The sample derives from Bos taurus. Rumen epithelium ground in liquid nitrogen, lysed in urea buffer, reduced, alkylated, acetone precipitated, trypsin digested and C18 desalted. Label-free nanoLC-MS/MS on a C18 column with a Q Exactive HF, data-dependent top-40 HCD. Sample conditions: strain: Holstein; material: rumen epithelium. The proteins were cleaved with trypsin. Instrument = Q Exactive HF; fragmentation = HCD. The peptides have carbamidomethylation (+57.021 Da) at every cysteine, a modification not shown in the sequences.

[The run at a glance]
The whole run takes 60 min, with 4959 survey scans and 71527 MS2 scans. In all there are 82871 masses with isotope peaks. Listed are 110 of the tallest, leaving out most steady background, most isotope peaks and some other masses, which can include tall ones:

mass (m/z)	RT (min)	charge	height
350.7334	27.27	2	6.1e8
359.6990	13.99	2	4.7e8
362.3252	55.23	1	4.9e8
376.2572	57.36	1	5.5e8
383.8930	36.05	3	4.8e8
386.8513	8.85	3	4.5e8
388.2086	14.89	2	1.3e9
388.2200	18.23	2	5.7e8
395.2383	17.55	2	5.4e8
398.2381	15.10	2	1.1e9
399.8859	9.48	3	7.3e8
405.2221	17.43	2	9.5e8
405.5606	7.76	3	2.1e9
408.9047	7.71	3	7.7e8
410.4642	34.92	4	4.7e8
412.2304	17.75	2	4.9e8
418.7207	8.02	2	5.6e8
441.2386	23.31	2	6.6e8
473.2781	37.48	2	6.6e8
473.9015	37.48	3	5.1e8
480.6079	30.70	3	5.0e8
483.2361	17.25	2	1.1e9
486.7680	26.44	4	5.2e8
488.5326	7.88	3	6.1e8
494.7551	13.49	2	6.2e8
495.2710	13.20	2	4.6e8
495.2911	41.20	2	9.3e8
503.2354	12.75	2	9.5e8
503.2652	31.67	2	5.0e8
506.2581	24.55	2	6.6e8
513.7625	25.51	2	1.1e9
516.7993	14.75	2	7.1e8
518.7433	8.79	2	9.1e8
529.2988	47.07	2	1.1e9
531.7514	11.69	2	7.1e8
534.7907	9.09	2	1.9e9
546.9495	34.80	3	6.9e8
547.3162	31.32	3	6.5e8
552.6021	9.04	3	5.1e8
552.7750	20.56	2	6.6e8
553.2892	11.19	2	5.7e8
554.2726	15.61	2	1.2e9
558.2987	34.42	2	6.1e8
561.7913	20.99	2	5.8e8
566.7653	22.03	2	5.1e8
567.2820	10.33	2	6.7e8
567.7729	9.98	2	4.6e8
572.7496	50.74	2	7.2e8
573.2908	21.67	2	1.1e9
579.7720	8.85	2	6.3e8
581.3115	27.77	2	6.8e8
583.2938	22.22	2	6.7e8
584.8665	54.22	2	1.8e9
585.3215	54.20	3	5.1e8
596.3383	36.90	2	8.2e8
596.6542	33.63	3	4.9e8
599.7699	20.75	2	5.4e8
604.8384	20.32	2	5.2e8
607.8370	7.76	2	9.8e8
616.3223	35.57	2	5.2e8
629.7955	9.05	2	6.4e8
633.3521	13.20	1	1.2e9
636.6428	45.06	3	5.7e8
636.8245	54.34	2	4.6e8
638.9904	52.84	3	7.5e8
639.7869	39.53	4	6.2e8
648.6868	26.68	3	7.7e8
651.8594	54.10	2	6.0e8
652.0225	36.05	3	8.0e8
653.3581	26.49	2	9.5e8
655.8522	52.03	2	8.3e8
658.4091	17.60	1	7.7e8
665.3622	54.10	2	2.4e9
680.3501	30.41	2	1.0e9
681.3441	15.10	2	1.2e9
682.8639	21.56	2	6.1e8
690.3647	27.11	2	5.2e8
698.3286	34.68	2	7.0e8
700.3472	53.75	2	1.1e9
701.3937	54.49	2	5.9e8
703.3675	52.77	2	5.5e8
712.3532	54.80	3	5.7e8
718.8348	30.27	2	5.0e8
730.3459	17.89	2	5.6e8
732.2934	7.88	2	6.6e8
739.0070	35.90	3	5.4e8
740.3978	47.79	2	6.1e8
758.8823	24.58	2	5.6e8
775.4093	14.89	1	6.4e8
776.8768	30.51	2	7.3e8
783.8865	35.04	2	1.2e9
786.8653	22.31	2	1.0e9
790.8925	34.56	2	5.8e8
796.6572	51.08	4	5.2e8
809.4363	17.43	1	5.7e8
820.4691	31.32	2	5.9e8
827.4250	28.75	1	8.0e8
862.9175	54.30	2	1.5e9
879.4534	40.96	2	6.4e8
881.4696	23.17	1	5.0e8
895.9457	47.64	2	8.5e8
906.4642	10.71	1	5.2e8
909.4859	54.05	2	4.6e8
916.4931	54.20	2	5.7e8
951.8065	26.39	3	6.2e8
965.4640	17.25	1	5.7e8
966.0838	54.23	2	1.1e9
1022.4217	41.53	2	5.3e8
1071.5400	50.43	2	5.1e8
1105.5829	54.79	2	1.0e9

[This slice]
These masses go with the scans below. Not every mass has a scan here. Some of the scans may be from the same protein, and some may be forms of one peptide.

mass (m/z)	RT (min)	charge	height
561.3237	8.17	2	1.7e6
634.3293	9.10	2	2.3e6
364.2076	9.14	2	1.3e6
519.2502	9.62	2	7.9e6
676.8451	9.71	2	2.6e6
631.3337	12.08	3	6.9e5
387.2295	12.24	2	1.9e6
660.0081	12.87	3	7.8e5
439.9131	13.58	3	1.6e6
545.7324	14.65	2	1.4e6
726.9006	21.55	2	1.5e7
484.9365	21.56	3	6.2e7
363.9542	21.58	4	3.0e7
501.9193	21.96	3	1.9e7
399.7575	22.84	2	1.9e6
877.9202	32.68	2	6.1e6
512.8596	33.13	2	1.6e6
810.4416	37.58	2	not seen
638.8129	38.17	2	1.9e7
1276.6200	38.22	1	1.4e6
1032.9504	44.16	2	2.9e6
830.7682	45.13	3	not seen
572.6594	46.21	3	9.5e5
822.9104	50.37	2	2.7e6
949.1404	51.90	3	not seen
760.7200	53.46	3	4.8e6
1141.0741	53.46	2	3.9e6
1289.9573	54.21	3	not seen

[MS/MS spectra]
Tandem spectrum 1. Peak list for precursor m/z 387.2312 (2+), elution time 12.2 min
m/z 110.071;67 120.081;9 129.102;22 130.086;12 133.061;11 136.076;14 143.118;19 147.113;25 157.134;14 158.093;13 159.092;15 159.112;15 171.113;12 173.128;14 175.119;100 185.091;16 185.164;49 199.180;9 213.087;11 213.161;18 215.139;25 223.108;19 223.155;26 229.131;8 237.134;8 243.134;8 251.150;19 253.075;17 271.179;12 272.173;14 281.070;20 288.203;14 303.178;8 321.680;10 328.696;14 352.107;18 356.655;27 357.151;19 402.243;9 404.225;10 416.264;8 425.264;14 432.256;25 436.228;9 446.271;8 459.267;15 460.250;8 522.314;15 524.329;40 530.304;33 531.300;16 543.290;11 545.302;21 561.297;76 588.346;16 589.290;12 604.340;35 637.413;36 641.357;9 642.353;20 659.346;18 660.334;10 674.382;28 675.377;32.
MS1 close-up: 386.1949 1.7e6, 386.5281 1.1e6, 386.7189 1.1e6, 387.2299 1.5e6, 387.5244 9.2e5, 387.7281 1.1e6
Peaks accounted for:
m/z 175.119: y1
m/z 561.297: y5
m/z 185.164: a2
m/z 674.382: y6
m/z 432.256: y4
m/z 213.161: b2
m/z 158.093: y1-17
m/z 543.290: y5-18
m/z 229.131: y2-17
Proposed peptides: {"VLESVAR": "70%", "VLTVDAR": "5%", "something unlisted": "25%"}
From: CDGSH iron-sulfur domain-containing protein 2 (CISD2, Q05B71), if the peptide is right

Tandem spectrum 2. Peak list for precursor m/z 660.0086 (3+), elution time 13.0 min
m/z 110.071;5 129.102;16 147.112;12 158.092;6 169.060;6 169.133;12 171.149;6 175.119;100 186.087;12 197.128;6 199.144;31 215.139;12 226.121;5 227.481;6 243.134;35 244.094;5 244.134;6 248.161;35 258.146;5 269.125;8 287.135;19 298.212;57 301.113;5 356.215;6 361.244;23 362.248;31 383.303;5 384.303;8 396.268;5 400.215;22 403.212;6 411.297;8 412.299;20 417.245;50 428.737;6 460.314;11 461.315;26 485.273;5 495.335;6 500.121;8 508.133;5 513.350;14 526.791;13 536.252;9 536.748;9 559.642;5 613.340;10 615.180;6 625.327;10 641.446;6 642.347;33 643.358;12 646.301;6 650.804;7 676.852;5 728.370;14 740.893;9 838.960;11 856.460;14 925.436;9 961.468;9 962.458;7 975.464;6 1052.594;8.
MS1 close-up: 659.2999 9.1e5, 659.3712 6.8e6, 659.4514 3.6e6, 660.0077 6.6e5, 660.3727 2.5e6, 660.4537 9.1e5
Peaks accounted for:
m/z 175.119: y1
m/z 728.370: y6
m/z 856.460: y7
m/z 526.791: y9^2
m/z 186.087: b2
m/z 838.960: y15^2
m/z 625.327: b6
m/z 613.340: y5
m/z 925.436: b9
m/z 740.893: y13^2
m/z 1052.594: y9
m/z 428.737: y7^2
m/z 158.092: a2
m/z 169.060: b2-17
m/z 676.852: y12^2
m/z 301.113: b3
m/z 559.642: y15^3
Proposed peptides: {"GQDPVKGQDPVKDQNPVR selected as M+1": "99%"}
From: BTrappin-2 protein (bTrappin-2, O46625)

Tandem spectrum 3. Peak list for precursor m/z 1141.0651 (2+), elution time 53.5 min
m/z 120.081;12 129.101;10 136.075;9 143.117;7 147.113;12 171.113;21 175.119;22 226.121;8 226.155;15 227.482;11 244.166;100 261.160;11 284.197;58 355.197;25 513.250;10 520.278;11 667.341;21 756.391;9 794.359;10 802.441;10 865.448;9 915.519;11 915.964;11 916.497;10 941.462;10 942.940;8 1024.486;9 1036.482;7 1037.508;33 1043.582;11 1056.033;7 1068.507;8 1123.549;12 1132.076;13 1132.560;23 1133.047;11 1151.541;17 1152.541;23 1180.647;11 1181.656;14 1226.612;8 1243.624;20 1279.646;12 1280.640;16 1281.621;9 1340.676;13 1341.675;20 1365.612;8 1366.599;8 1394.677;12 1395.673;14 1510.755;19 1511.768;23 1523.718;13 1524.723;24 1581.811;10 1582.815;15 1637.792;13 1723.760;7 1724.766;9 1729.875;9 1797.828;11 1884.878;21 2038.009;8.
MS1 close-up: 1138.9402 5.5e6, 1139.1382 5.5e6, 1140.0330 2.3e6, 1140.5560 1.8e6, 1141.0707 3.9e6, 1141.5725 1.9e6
Peaks accounted for:
m/z 244.166: y2
m/z 284.197: b3
m/z 1037.508: y8
m/z 355.197: y3-18
m/z 1524.723: y12
m/z 1132.560: precursor-17^2
m/z 1152.541: y9
m/z 171.113: b2
m/z 667.341: y5
m/z 1884.878: y15
m/z 1341.675: b12
m/z 1280.640: y10
m/z 226.155: y2-18
m/z 1395.673: y11
m/z 1637.792: y13
m/z 1132.076: precursor-18^2
m/z 147.113: y1
m/z 120.081: Imm-F
m/z 520.278: y4
m/z 1797.828: y14
m/z 261.160: internal IF
m/z 129.101: y1-18
m/z 794.359: internal PCIFFE
m/z 942.940: y15^2
m/z 1226.612: b11-18
m/z 1056.033: y17^2
m/z 143.117: a2
Proposed peptides: {"GLLLSCIEDKN(deam)PCIFFEPK": "95%"}
From: 2-oxoisovalerate dehydrogenase subunit beta, mitochondrial (BCKDHB, P21839)

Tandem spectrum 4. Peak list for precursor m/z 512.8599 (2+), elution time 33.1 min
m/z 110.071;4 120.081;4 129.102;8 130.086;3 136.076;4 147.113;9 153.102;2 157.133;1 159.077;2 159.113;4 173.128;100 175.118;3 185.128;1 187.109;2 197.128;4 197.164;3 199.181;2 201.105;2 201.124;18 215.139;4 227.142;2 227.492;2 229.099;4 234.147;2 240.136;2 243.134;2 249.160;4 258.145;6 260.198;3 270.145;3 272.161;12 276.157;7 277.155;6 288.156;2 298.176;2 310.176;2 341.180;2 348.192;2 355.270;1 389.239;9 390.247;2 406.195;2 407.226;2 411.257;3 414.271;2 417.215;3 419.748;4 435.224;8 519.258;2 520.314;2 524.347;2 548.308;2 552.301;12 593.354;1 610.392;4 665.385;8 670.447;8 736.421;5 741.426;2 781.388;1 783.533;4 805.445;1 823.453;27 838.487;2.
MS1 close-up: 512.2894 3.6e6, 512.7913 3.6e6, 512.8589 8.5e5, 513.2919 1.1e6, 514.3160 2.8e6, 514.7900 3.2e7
Peaks accounted for:
m/z 147.113: y1
m/z 129.102: y1-18
m/z 670.447: y6
m/z 783.533: y7
m/z 130.086: y1-17
m/z 260.198: y2
m/z 355.270: b3
Proposed peptides: {"KLIPVTIIK": "90%"}
From: ABI family member 3 binding protein (ABI3BP, A0AAA9SBL0)
Likely also present: SLSAIYLEK/2 at m/z 512.29, with b2 201.124, y2 276.157, b3 288.156, y3 389.239, y4 552.301, y5 665.385, y6 736.421, y7 823.453

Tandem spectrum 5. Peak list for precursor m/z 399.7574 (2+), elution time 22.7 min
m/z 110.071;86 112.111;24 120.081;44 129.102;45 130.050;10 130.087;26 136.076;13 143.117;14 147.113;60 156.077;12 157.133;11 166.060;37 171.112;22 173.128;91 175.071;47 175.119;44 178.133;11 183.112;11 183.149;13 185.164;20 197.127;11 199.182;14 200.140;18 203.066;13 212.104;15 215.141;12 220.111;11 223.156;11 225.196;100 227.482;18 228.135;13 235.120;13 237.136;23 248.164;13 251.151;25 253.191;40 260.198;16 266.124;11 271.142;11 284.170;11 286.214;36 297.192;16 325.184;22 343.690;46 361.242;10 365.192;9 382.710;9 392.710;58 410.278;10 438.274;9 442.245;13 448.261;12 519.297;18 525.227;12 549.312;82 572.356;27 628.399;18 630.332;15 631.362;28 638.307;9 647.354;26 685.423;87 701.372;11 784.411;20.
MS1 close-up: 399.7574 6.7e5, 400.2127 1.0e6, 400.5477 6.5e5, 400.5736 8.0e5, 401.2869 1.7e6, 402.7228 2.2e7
Peaks accounted for:
m/z 685.423: y7
m/z 147.113: y1
m/z 129.102: y1-18
m/z 130.087: y1-17
m/z 171.112: b2
m/z 325.184: b4
m/z 628.399: y6
m/z 200.140: a3
m/z 297.192: a4
m/z 143.117: a2
m/z 228.135: b3
m/z 248.164: y2
m/z 410.278: a5
m/z 361.242: y3
m/z 438.274: b5
Proposed peptides: {"IGGPLLTK": "99%"}
From: BTrappin-2 protein (bTrappin-2, O46625)

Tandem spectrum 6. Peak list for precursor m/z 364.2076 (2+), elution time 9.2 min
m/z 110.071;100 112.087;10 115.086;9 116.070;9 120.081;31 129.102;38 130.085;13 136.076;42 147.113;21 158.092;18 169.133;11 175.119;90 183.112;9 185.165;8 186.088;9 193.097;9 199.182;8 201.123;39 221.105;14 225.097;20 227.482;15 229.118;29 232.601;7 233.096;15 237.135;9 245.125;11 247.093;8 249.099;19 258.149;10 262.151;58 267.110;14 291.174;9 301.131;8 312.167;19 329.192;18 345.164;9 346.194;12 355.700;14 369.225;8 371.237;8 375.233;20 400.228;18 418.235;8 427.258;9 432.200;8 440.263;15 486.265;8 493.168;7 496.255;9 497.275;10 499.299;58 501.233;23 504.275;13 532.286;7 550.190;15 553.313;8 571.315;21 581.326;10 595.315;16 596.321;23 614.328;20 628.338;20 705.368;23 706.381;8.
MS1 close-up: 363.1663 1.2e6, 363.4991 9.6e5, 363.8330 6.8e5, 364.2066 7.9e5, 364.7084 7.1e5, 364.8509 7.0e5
Peaks accounted for:
m/z 175.119: y1
m/z 499.299: y5
m/z 201.123: a2
m/z 229.118: b2
m/z 628.338: y6
m/z 312.167: y3-17
m/z 400.228: y4
m/z 329.192: y3
m/z 158.092: y1-17
m/z 112.087: Imm-R-17
Proposed peptides: {"VEVAPGR": "95%"}
From: N-acyl-aliphatic-L-amino acid amidohydrolase (ACY1, F6REA4)

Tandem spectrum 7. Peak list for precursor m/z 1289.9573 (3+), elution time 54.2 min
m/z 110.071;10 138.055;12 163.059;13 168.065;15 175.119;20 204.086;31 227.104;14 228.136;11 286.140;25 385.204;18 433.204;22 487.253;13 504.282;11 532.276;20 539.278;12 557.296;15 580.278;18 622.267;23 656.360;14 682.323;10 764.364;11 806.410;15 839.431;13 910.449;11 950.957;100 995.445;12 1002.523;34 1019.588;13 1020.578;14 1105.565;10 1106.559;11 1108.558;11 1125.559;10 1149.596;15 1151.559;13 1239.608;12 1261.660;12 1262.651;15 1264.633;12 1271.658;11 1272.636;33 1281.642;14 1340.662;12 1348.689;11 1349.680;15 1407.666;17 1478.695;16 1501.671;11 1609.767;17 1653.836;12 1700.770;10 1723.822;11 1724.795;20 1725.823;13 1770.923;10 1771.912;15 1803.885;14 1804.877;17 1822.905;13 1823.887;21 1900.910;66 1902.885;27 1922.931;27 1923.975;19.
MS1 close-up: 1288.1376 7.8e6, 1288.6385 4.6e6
Peaks accounted for:
m/z 175.119: y1
m/z 1771.912: b16 isotope
m/z 557.296: y5-18
m/z 839.431: y7
m/z 995.445: b9-17
m/z 1239.608: y11
m/z 1264.633: b23^2
m/z 910.449: y8
m/z 1108.558: b10-17
m/z 1700.770: y15
m/z 1125.559: b10
m/z 1770.923: b16
Proposed peptides: {"AMAEINERPIIFALSNPTAQAECTAEEAYTLTEGR": "60%", "something unlisted": "40%"}
From: Malic enzyme (ME2, A0A3Q1MWG7), if the peptide is right

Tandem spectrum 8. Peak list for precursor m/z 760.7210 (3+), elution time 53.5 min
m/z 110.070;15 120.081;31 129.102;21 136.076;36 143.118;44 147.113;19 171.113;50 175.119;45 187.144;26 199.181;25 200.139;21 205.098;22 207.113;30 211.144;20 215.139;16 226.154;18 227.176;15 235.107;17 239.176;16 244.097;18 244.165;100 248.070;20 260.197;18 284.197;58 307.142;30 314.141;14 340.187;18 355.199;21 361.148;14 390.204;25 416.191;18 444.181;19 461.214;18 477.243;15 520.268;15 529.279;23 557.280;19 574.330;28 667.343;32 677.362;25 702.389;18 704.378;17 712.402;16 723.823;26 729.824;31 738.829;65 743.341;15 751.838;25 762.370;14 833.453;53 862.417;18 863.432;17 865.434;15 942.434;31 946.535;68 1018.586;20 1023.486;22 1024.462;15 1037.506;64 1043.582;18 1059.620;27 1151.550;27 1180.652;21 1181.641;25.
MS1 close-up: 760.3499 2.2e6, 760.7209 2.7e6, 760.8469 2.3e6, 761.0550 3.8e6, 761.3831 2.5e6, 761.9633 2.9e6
Relative to scan 3, this peptide measures about 0.97 Da lighter. Recurring here: that scan's b2, b3, y1, y2, y4, y5 and y8. Shifted by that mass, divided by the ion's charge: that scan's y9 to 1151.550, y15^2 to 942.434.
Peaks accounted for:
m/z 244.165: y2
m/z 1037.506: y8
m/z 284.197: b3
m/z 171.113: b2
m/z 143.118: a2
m/z 667.343: y5
m/z 942.434: y15^2
m/z 120.081: Imm-F
m/z 1151.550: y9
m/z 129.102: y1-18
m/z 355.199: y3-18
m/z 147.113: y1
m/z 226.154: y2-18
m/z 520.268: y4
m/z 762.370: y12^2
Proposed peptides: {"GLLLSCIEDKNPCIFFEPK": "99%"}
From: 2-oxoisovalerate dehydrogenase subunit beta, mitochondrial (BCKDHB, P21839)
Likely also present: FGANAILGVSLAVCK/2 at m/z 760.42, with b2 205.098, y2 307.142, b5 461.214, y6 677.362, y8 833.453, y9 946.535, b11 1043.582, y10 1059.620

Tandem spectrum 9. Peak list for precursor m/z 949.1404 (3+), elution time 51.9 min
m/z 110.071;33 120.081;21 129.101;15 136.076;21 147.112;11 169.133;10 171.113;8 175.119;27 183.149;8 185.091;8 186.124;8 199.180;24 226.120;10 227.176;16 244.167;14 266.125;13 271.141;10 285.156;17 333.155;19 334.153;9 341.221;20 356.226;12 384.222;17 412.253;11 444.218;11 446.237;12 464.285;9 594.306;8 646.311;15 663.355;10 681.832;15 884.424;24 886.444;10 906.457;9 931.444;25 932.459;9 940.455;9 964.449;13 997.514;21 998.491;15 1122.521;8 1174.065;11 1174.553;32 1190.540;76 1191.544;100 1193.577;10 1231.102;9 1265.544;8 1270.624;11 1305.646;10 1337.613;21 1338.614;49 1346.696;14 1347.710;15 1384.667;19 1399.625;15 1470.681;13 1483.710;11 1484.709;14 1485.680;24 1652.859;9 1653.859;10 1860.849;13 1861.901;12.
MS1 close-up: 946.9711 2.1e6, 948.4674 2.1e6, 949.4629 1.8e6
Peaks accounted for:
m/z 110.071: Imm-H
m/z 175.119: y1
m/z 884.424: y7
m/z 136.076: Imm-Y
m/z 997.514: y8
m/z 120.081: Imm-F
m/z 1384.667: y11
m/z 384.222: internal LGNV
m/z 285.156: internal AVN
m/z 646.311: b10^2
m/z 681.832: b11^2
m/z 266.125: b2
m/z 1270.624: y10
m/z 271.141: internal GNV
m/z 906.457: b7
Proposed peptides: {"HQLINYHQEQAVNCLLGNVFYER": "90%"}
From: Glycogen debranching enzyme (AGL, A0AAA9SJD1)
Likely also present: IINAFFPEGEDQVNFR/2 at m/z 948.47, with b2 227.176, b3 341.221, b4 412.253, y5 663.355, y8 964.449, y10 1190.540, y11 1337.613

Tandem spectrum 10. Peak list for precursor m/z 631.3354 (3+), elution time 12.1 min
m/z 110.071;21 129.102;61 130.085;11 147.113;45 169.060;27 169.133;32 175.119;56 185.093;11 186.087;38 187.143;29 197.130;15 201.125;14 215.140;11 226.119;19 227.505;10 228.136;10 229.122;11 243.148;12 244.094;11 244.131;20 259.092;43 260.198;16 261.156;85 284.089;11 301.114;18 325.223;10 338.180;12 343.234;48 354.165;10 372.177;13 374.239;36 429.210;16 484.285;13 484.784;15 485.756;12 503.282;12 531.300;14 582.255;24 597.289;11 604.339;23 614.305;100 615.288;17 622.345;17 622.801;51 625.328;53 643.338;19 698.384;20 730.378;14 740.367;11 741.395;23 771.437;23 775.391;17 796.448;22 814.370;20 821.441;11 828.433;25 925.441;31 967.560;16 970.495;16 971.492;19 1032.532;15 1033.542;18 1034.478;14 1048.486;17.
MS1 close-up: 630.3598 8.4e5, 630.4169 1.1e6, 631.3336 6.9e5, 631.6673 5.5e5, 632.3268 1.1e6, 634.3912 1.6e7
Peaks accounted for:
m/z 129.102: y1-18
m/z 625.328: b6
m/z 343.234: y3
m/z 147.113: y1
m/z 186.087: b2
m/z 925.441: b9
m/z 169.060: b2-17
m/z 771.437: y7
m/z 796.448: y15^2
m/z 698.384: y13^2
m/z 643.338: y6
m/z 301.114: b3
m/z 775.391: b15^2
m/z 429.210: internal KGQD
m/z 967.560: y9
m/z 484.784: y9^2 isotope
m/z 531.300: y15^3
m/z 484.285: y9^2
m/z 130.085: y1-17
m/z 284.089: b3-17
m/z 325.223: y3-18
Proposed peptides: {"GQDPVKGQDPVKGQDPVK": "99%"}
From: BTrappin-2 protein (bTrappin-2, O46625)

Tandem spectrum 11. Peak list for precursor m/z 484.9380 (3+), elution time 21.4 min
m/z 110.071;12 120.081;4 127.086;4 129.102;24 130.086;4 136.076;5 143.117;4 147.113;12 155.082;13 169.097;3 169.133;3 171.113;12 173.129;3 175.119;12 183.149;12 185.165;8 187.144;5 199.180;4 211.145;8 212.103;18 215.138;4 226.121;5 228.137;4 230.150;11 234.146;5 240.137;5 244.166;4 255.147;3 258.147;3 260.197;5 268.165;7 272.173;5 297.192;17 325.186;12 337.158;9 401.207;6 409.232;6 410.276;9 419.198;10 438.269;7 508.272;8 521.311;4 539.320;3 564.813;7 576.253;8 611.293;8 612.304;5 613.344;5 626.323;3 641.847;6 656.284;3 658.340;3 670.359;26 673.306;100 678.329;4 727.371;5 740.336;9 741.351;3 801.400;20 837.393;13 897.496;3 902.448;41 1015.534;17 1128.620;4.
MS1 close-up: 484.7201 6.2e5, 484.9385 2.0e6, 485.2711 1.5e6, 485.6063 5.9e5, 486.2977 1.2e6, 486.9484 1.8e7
Relative to scan 5, the neutral mass is about 654.29 Da heavier. Shared peaks include that scan's b2, b3, b4 and b5. Shifted by that mass: that scan's y1 to 801.400 (y7 here), y2 to 902.448 (y8 here), y3 to 1015.534 (y9 here).
Peaks accounted for:
m/z 673.306: y6
m/z 902.448: y8
m/z 670.359: y13^2
m/z 801.400: y7
m/z 212.103: internal GGP
m/z 1015.534: y9
m/z 297.192: a4
m/z 155.082: internal GP
m/z 175.119: y1
m/z 325.186: b4
m/z 183.149: internal PL-28
m/z 171.113: b2
m/z 230.150: internal TK
m/z 410.276: a5
m/z 337.158: y6^2
m/z 211.145: internal PL
m/z 508.272: y9^2
m/z 576.253: y5
m/z 438.269: b5
m/z 268.165: internal GPL
m/z 564.813: y10^2
m/z 401.207: y7^2
m/z 409.232: y11^3
m/z 641.847: y12^2
m/z 187.144: internal LT-28
m/z 613.344: y11^2
m/z 272.173: y2
m/z 143.117: a2
m/z 215.138: internal LT
m/z 228.137: b3
m/z 127.086: internal GP-28
m/z 1128.620: y10
m/z 255.147: y2-17
m/z 656.284: y6-17
Proposed peptides: {"IGGPLLTKPGSCPR": "99%"}
From: BTrappin-2 protein (bTrappin-2, O46625)

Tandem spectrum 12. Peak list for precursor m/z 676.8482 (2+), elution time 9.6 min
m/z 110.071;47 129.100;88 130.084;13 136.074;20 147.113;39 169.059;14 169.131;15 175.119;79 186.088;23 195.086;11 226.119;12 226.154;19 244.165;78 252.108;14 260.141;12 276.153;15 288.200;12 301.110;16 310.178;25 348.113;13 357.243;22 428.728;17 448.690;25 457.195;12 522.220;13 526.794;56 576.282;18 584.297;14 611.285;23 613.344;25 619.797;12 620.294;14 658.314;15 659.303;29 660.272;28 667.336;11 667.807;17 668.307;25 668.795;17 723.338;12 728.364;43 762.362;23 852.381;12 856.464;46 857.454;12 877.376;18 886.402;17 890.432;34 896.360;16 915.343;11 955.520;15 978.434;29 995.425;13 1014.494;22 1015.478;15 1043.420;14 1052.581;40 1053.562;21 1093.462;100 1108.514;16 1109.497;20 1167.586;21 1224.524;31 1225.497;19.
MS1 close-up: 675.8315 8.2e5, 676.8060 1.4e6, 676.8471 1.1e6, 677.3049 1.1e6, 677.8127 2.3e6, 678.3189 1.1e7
Peaks accounted for:
m/z 175.119: y1
m/z 526.794: y9^2
m/z 856.464: y7
m/z 728.364: y6
m/z 1052.581: y9
m/z 613.344: y5
m/z 186.088: b2
m/z 428.728: y7^2
m/z 301.110: b3
m/z 955.520: y8
m/z 169.059: b2-17
m/z 723.338: b7-17
Proposed peptides: {"GQDPVKDQNPVR": "99%"}
From: BTrappin-2 protein (bTrappin-2, O46625)

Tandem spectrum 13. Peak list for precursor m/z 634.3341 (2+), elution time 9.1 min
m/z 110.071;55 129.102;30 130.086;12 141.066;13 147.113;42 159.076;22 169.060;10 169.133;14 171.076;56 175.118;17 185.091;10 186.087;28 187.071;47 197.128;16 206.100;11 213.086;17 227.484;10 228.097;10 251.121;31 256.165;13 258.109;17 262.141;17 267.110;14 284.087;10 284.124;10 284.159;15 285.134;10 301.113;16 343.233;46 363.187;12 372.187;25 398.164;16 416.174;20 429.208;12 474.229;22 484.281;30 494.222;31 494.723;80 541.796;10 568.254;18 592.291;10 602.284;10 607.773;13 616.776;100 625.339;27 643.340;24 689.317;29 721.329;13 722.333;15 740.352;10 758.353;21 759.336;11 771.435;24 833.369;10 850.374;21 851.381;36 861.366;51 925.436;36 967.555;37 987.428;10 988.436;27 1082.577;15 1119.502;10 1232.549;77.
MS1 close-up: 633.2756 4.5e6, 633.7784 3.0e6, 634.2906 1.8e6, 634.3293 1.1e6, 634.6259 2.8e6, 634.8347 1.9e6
Compared with scan 10, this peptide measures about 624.33 Da lighter. Recurring here: that scan's b3, b9, y1, y3, y6, y7, y9 and y9^2.
Peaks accounted for:
m/z 343.233: y3
m/z 147.113: y1
m/z 967.555: y9
m/z 925.436: b9
m/z 484.281: y9^2
m/z 129.102: y1-18
m/z 186.087: b2
m/z 771.435: y7
m/z 643.340: y6
m/z 398.164: b4
m/z 301.113: b3
m/z 1082.577: y10
m/z 429.208: internal KGQD
m/z 130.086: y1-17
m/z 169.060: b2-17
m/z 284.087: b3-17
m/z 541.796: y10^2
Proposed peptides: {"GQDPVKGQDPVK": "99%"}
From: BTrappin-2 protein (bTrappin-2, O46625)

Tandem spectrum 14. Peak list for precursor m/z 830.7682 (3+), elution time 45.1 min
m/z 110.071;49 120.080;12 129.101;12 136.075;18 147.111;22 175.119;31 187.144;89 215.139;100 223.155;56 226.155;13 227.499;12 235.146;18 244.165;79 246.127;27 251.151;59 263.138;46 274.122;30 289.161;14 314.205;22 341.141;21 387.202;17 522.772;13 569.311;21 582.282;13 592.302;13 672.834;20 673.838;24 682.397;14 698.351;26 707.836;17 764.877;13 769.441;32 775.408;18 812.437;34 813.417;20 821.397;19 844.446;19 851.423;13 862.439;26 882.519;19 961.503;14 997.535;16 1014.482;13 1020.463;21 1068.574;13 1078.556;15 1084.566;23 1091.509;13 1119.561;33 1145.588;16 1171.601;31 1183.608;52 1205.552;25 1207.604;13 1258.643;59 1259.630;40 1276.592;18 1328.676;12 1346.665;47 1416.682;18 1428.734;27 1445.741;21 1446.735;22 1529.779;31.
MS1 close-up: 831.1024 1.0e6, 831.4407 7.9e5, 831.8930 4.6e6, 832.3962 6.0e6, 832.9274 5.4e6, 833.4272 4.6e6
Peaks accounted for:
m/z 251.151: b2
m/z 1258.643: y12
m/z 223.155: a2
m/z 110.071: Imm-H
m/z 1119.561: b11
m/z 769.441: y7
m/z 1171.601: y11
m/z 175.119: y1
m/z 1529.779: y15
m/z 1428.734: y14
m/z 862.439: b8
m/z 1084.566: y10
m/z 314.205: internal LSL
m/z 569.311: y5
m/z 882.519: y8
m/z 844.446: b8-18
m/z 775.408: b7
m/z 997.535: y9
m/z 961.503: b9
m/z 682.397: y6
m/z 522.772: b10-18^2
Proposed peptides: {"HLPDQLASVTGISSSDLSLGHVTR": "99%"}
From: Sedoheptulokinase (CARKL, Q1JPE3)

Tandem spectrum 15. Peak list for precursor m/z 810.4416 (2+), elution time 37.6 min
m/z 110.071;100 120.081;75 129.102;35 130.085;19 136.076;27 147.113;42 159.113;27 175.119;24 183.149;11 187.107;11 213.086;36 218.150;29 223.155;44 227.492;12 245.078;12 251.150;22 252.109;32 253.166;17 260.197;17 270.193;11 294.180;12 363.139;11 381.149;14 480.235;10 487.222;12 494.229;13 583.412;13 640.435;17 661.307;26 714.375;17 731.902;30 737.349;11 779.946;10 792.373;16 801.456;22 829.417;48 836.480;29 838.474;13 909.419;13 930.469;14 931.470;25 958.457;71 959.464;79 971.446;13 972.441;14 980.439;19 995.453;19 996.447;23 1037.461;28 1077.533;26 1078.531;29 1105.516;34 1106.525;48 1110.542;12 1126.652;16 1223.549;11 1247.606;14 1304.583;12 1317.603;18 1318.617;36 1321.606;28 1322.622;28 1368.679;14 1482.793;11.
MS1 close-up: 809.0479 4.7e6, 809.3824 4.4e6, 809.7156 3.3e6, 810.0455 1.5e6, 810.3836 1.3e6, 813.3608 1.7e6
Peaks accounted for:
m/z 110.071: Imm-H
m/z 147.113: y1
m/z 129.102: y1-18
m/z 252.109: b2
m/z 1037.461: b10
m/z 130.085: y1-17
m/z 980.439: b9
m/z 260.197: y2
m/z 640.435: y6
m/z 1126.652: y11
m/z 381.149: b3
m/z 1247.606: b12
m/z 494.229: b4
m/z 583.412: y5
m/z 363.139: b3-18
m/z 1482.793: y14
Proposed peptides: {"HNELTGDNVGPLILK": "99%"}
From: CDGSH iron-sulfur domain-containing protein 2 (CISD2, Q05B71)
Likely also present: LRFPAEDEFPDLSGHNNHMAK/3 at m/z 809.05, with y2 218.150, b2 270.193, b7 829.417, b8 958.457, y11 1223.549, b11 1317.603

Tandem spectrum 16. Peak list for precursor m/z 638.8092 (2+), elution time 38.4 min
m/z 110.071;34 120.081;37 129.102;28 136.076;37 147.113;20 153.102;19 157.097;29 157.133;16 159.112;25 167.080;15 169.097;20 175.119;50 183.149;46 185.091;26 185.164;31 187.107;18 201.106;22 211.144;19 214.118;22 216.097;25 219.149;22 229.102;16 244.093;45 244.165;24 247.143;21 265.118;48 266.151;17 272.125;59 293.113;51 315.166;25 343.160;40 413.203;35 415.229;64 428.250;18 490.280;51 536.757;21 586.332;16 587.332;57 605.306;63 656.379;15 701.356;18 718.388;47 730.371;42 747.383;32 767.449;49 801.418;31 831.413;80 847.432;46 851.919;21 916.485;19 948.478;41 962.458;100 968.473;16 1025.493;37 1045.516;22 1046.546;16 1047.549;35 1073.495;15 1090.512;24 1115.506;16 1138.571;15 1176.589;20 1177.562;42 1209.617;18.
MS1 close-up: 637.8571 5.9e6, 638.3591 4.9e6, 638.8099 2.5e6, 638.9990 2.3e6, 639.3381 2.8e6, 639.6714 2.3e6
Peaks accounted for:
m/z 962.458: y8
m/z 605.306: y5
m/z 490.280: y4
m/z 175.119: y1
m/z 718.388: y6
m/z 847.432: y7
m/z 159.112: a2
m/z 315.166: b3
m/z 1090.512: y9
m/z 536.757: y9-18^2
m/z 169.097: b2-18
m/z 187.107: b2
m/z 1073.495: y9-17
Proposed peptides: {"VSQDELDAMIR": "99%"}
From: CALML5 protein (CALML5, A4IFQ6)
Likely also present: VGDAIPSVEVFEKEPGNK/3 at m/z 639.00, with y1 147.113, b2 157.097, b3 272.125, b4 343.160, y4 415.229, y8 948.478, y9 1047.549, y10 1176.589

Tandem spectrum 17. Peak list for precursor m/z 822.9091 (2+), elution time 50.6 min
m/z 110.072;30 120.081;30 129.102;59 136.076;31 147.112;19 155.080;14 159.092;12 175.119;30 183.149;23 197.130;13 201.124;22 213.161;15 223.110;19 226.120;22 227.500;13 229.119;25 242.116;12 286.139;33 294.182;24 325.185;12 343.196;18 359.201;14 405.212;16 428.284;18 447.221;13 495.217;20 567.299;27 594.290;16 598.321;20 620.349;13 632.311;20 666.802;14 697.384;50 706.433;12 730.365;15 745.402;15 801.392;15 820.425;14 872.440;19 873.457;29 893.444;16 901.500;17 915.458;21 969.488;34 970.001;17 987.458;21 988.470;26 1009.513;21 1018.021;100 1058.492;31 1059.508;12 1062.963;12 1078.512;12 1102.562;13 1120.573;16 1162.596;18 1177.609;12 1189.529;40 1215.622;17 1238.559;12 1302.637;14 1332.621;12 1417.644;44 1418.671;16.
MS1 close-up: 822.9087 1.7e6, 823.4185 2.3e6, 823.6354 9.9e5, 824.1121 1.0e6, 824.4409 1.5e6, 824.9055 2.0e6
Peaks accounted for:
m/z 129.102: y1-18
m/z 1417.644: y12
m/z 1189.529: y10
m/z 1058.492: y9
m/z 136.076: Imm-Y
m/z 120.081: Imm-F
m/z 567.299: y4
m/z 988.470: y8 isotope
m/z 294.182: y2
m/z 987.458: y8
m/z 915.458: b9
m/z 872.440: y7
m/z 147.112: y1
m/z 343.196: b3
m/z 730.365: y5
m/z 801.392: y6
m/z 1302.637: y11
m/z 1078.512: b10
m/z 325.185: b3-18
m/z 1238.559: b11
Proposed peptides: {"KVDIMADAAYCIFK": "99%"}
From: Hydroxysteroid dehydrogenase-like protein 2 (HSDL2, A4FUZ6)
Likely also present: LDGFPPGRPSLDNLDQICLPSR/3 at m/z 823.09, with y1 175.119, b2 229.119, b3 286.139, y3 359.201, y6 745.402, y7 873.457

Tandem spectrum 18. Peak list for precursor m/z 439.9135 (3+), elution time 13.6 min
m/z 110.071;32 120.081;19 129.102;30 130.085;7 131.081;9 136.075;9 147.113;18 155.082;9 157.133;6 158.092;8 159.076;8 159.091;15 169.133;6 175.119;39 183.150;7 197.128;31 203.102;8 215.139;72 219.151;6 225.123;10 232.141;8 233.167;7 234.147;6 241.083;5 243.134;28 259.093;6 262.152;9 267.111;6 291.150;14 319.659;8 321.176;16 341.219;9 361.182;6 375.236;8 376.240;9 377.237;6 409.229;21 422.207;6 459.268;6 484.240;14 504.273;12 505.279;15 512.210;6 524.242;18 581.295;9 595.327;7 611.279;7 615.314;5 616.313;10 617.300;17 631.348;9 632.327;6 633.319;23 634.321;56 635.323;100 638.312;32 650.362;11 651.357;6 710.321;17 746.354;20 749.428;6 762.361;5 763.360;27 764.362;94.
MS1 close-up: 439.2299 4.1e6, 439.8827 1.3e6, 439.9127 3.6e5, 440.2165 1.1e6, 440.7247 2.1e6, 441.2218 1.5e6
Peaks accounted for:
m/z 110.071: Imm-H
m/z 129.102: y1-18
m/z 147.113: y1
m/z 131.081: a2
m/z 159.076: b2
m/z 130.085: y1-17
m/z 459.268: y8^2
Proposed peptides: {"SAIEHVQGHLVK": "40%", "something unlisted": "60%"}
From: Beta-adrenergic receptor kinase 1 (GRK2, P21146), if the peptide is right
Likely also present: TSHGEVISVPHR/3 at m/z 440.23, with y1 175.119, y3 409.229, b5 512.210, y5 595.327, b6 611.279

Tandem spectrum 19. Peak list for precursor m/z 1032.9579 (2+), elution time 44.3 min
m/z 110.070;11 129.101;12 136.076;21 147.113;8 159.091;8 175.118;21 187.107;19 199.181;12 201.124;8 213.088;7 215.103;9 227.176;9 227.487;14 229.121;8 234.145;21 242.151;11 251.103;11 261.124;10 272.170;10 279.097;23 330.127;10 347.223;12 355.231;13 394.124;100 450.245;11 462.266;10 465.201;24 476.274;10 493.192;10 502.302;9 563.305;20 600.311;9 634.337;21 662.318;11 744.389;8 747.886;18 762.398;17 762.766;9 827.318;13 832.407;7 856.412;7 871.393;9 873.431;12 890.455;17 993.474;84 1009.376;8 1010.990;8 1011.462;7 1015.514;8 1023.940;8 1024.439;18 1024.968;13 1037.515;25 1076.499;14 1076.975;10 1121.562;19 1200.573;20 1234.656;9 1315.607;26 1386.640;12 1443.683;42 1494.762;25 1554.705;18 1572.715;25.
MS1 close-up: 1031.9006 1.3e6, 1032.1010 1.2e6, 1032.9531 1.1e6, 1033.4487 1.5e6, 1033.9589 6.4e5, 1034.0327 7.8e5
Peaks accounted for:
m/z 394.124: b3
m/z 1443.683: y13
m/z 1315.607: y11
m/z 1572.715: y14
m/z 1037.515: y9
m/z 279.097: b2
m/z 634.337: y6
m/z 234.145: y2
m/z 136.076: Imm-Y
m/z 1200.573: y10
m/z 563.305: y5
m/z 187.107: internal DV-28
m/z 1024.439: precursor-17^2
m/z 1554.705: y14-18
m/z 762.398: y7
m/z 890.455: y8
m/z 347.223: y3
m/z 129.101: y1-18
m/z 1386.640: y12
m/z 873.431: y8-17
m/z 251.103: a2
m/z 476.274: y4
m/z 493.192: b4
m/z 330.127: internal DDV
m/z 215.103: internal DV
m/z 147.113: y1
m/z 201.124: internal LS
m/z 744.389: y7-18
m/z 1023.940: precursor-18^2
Proposed peptides: {"YDDVEGAN(deam)YFQQASELSK": "99%"}
From: NADH-ubiquinone oxidoreductase 75 kDa subunit, mitochondrial (NDUFS1, P15690)

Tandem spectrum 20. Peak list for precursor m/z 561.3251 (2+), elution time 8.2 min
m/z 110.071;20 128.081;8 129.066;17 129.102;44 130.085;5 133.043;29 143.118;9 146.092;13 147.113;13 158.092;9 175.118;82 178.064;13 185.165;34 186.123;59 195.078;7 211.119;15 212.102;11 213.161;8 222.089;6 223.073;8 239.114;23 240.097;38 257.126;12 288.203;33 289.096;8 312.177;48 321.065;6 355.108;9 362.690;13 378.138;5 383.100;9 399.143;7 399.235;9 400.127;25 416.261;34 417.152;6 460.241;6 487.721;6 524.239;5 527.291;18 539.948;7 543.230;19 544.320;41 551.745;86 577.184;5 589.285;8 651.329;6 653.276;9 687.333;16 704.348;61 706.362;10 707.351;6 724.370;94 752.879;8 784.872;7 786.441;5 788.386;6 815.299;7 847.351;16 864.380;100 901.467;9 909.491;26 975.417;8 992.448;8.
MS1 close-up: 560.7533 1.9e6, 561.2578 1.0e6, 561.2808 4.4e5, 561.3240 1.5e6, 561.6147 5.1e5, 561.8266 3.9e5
Peaks accounted for:
m/z 724.370: y6
m/z 175.118: y1
m/z 312.177: y2
m/z 185.165: a2
m/z 909.491: y8
m/z 110.071: Imm-H
m/z 362.690: y6^2
m/z 706.362: y6-18
m/z 158.092: y1-17
m/z 213.161: b2
m/z 707.351: y6-17
Proposed peptides: {"VIGKPISDHR": "90%"}
From: Malic enzyme (ME2, A0A3Q1MWG7)

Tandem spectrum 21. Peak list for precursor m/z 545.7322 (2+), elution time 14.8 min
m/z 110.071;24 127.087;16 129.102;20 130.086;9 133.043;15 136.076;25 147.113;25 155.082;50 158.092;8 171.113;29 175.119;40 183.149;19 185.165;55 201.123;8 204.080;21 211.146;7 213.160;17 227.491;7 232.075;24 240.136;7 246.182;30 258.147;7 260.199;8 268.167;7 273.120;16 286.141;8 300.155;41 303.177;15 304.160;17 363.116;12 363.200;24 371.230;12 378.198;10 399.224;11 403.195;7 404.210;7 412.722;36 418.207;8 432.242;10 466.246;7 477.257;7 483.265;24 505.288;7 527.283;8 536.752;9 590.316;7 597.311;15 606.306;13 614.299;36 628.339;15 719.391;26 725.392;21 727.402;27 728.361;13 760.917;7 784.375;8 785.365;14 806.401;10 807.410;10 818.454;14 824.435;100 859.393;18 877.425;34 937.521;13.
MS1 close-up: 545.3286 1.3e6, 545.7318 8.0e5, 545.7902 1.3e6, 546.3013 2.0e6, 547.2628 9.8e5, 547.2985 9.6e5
Peaks accounted for:
m/z 175.119: y1
m/z 232.075: b2
m/z 483.265: y4
m/z 204.080: a2
m/z 859.393: y7
m/z 597.311: y5
m/z 133.043: a1
m/z 363.116: b3
m/z 158.092: y1-17
m/z 466.246: y4-17
Proposed peptides: {"CAMMNPPNR": "99%"}
From: BTrappin-2 protein (bTrappin-2, O46625)

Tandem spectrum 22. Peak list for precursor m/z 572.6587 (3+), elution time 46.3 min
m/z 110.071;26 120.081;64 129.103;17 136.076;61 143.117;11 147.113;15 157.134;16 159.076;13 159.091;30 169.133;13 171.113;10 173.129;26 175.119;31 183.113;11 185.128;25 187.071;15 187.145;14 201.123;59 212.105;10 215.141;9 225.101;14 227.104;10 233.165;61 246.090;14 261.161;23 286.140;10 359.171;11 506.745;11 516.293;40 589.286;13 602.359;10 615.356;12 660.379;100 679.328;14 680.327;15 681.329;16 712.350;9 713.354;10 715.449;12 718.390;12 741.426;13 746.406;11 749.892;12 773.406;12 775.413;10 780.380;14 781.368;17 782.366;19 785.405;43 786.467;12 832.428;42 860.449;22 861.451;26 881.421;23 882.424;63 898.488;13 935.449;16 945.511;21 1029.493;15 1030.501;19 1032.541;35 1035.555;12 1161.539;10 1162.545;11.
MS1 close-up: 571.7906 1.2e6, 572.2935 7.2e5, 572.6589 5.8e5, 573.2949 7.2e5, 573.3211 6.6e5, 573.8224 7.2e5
Peaks accounted for: nothing assigned
Proposed peptides: no reliable match

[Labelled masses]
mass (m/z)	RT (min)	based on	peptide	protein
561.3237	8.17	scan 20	VIGKPISDHR	ME2
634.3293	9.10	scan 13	GQDPVKGQDPVK	bTrappin-2
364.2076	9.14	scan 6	VEVAPGR	ACY1
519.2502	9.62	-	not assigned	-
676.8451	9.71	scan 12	GQDPVKDQNPVR	bTrappin-2
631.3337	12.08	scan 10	GQDPVKGQDPVKGQDPVK	bTrappin-2
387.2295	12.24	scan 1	VLESVAR (uncertain)	CISD2, if the peptide is right
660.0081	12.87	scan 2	GQDPVKGQDPVKDQNPVR selected as M+1	bTrappin-2
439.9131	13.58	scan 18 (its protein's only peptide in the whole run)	SAIEHVQGHLVK (only a guess)	GRK2, if the peptide is right (rests on one peptide)
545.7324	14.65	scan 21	CAMMNPPNR	bTrappin-2
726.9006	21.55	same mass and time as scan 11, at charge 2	IGGPLLTKPGSCPR	bTrappin-2
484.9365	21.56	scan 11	IGGPLLTKPGSCPR	bTrappin-2
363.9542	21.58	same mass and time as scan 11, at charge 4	IGGPLLTKPGSCPR	bTrappin-2
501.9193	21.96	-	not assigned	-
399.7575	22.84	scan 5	IGGPLLTK	bTrappin-2
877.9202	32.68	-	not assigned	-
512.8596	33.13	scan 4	KLIPVTIIK	ABI3BP
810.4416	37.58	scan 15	HNELTGDNVGPLILK	CISD2
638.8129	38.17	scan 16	VSQDELDAMIR	CALML5
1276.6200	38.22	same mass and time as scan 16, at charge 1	VSQDELDAMIR	CALML5
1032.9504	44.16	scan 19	YDDVEGAN(deam)YFQQASELSK	NDUFS1
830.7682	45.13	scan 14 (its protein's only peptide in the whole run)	HLPDQLASVTGISSSDLSLGHVTR	CARKL (rests on one peptide)
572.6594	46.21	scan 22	not assigned	-
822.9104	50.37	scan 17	KVDIMADAAYCIFK	HSDL2
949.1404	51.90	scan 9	HQLINYHQEQAVNCLLGNVFYER	AGL
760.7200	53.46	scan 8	GLLLSCIEDKNPCIFFEPK	BCKDHB
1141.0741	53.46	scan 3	GLLLSCIEDKN(deam)PCIFFEPK	BCKDHB
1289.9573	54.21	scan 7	AMAEINERPIIFALSNPTAQAECTAEEAYTLTEGR (uncertain)	ME2, if the peptide is right

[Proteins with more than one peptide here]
- Scans 2, 5, 10, 11, 12, 13 and 21: 7 peptides of BTrappin-2 protein (bTrappin-2, O46625). These scans cover residues 6-35, 82-95 and 100-108 of its 134 residues.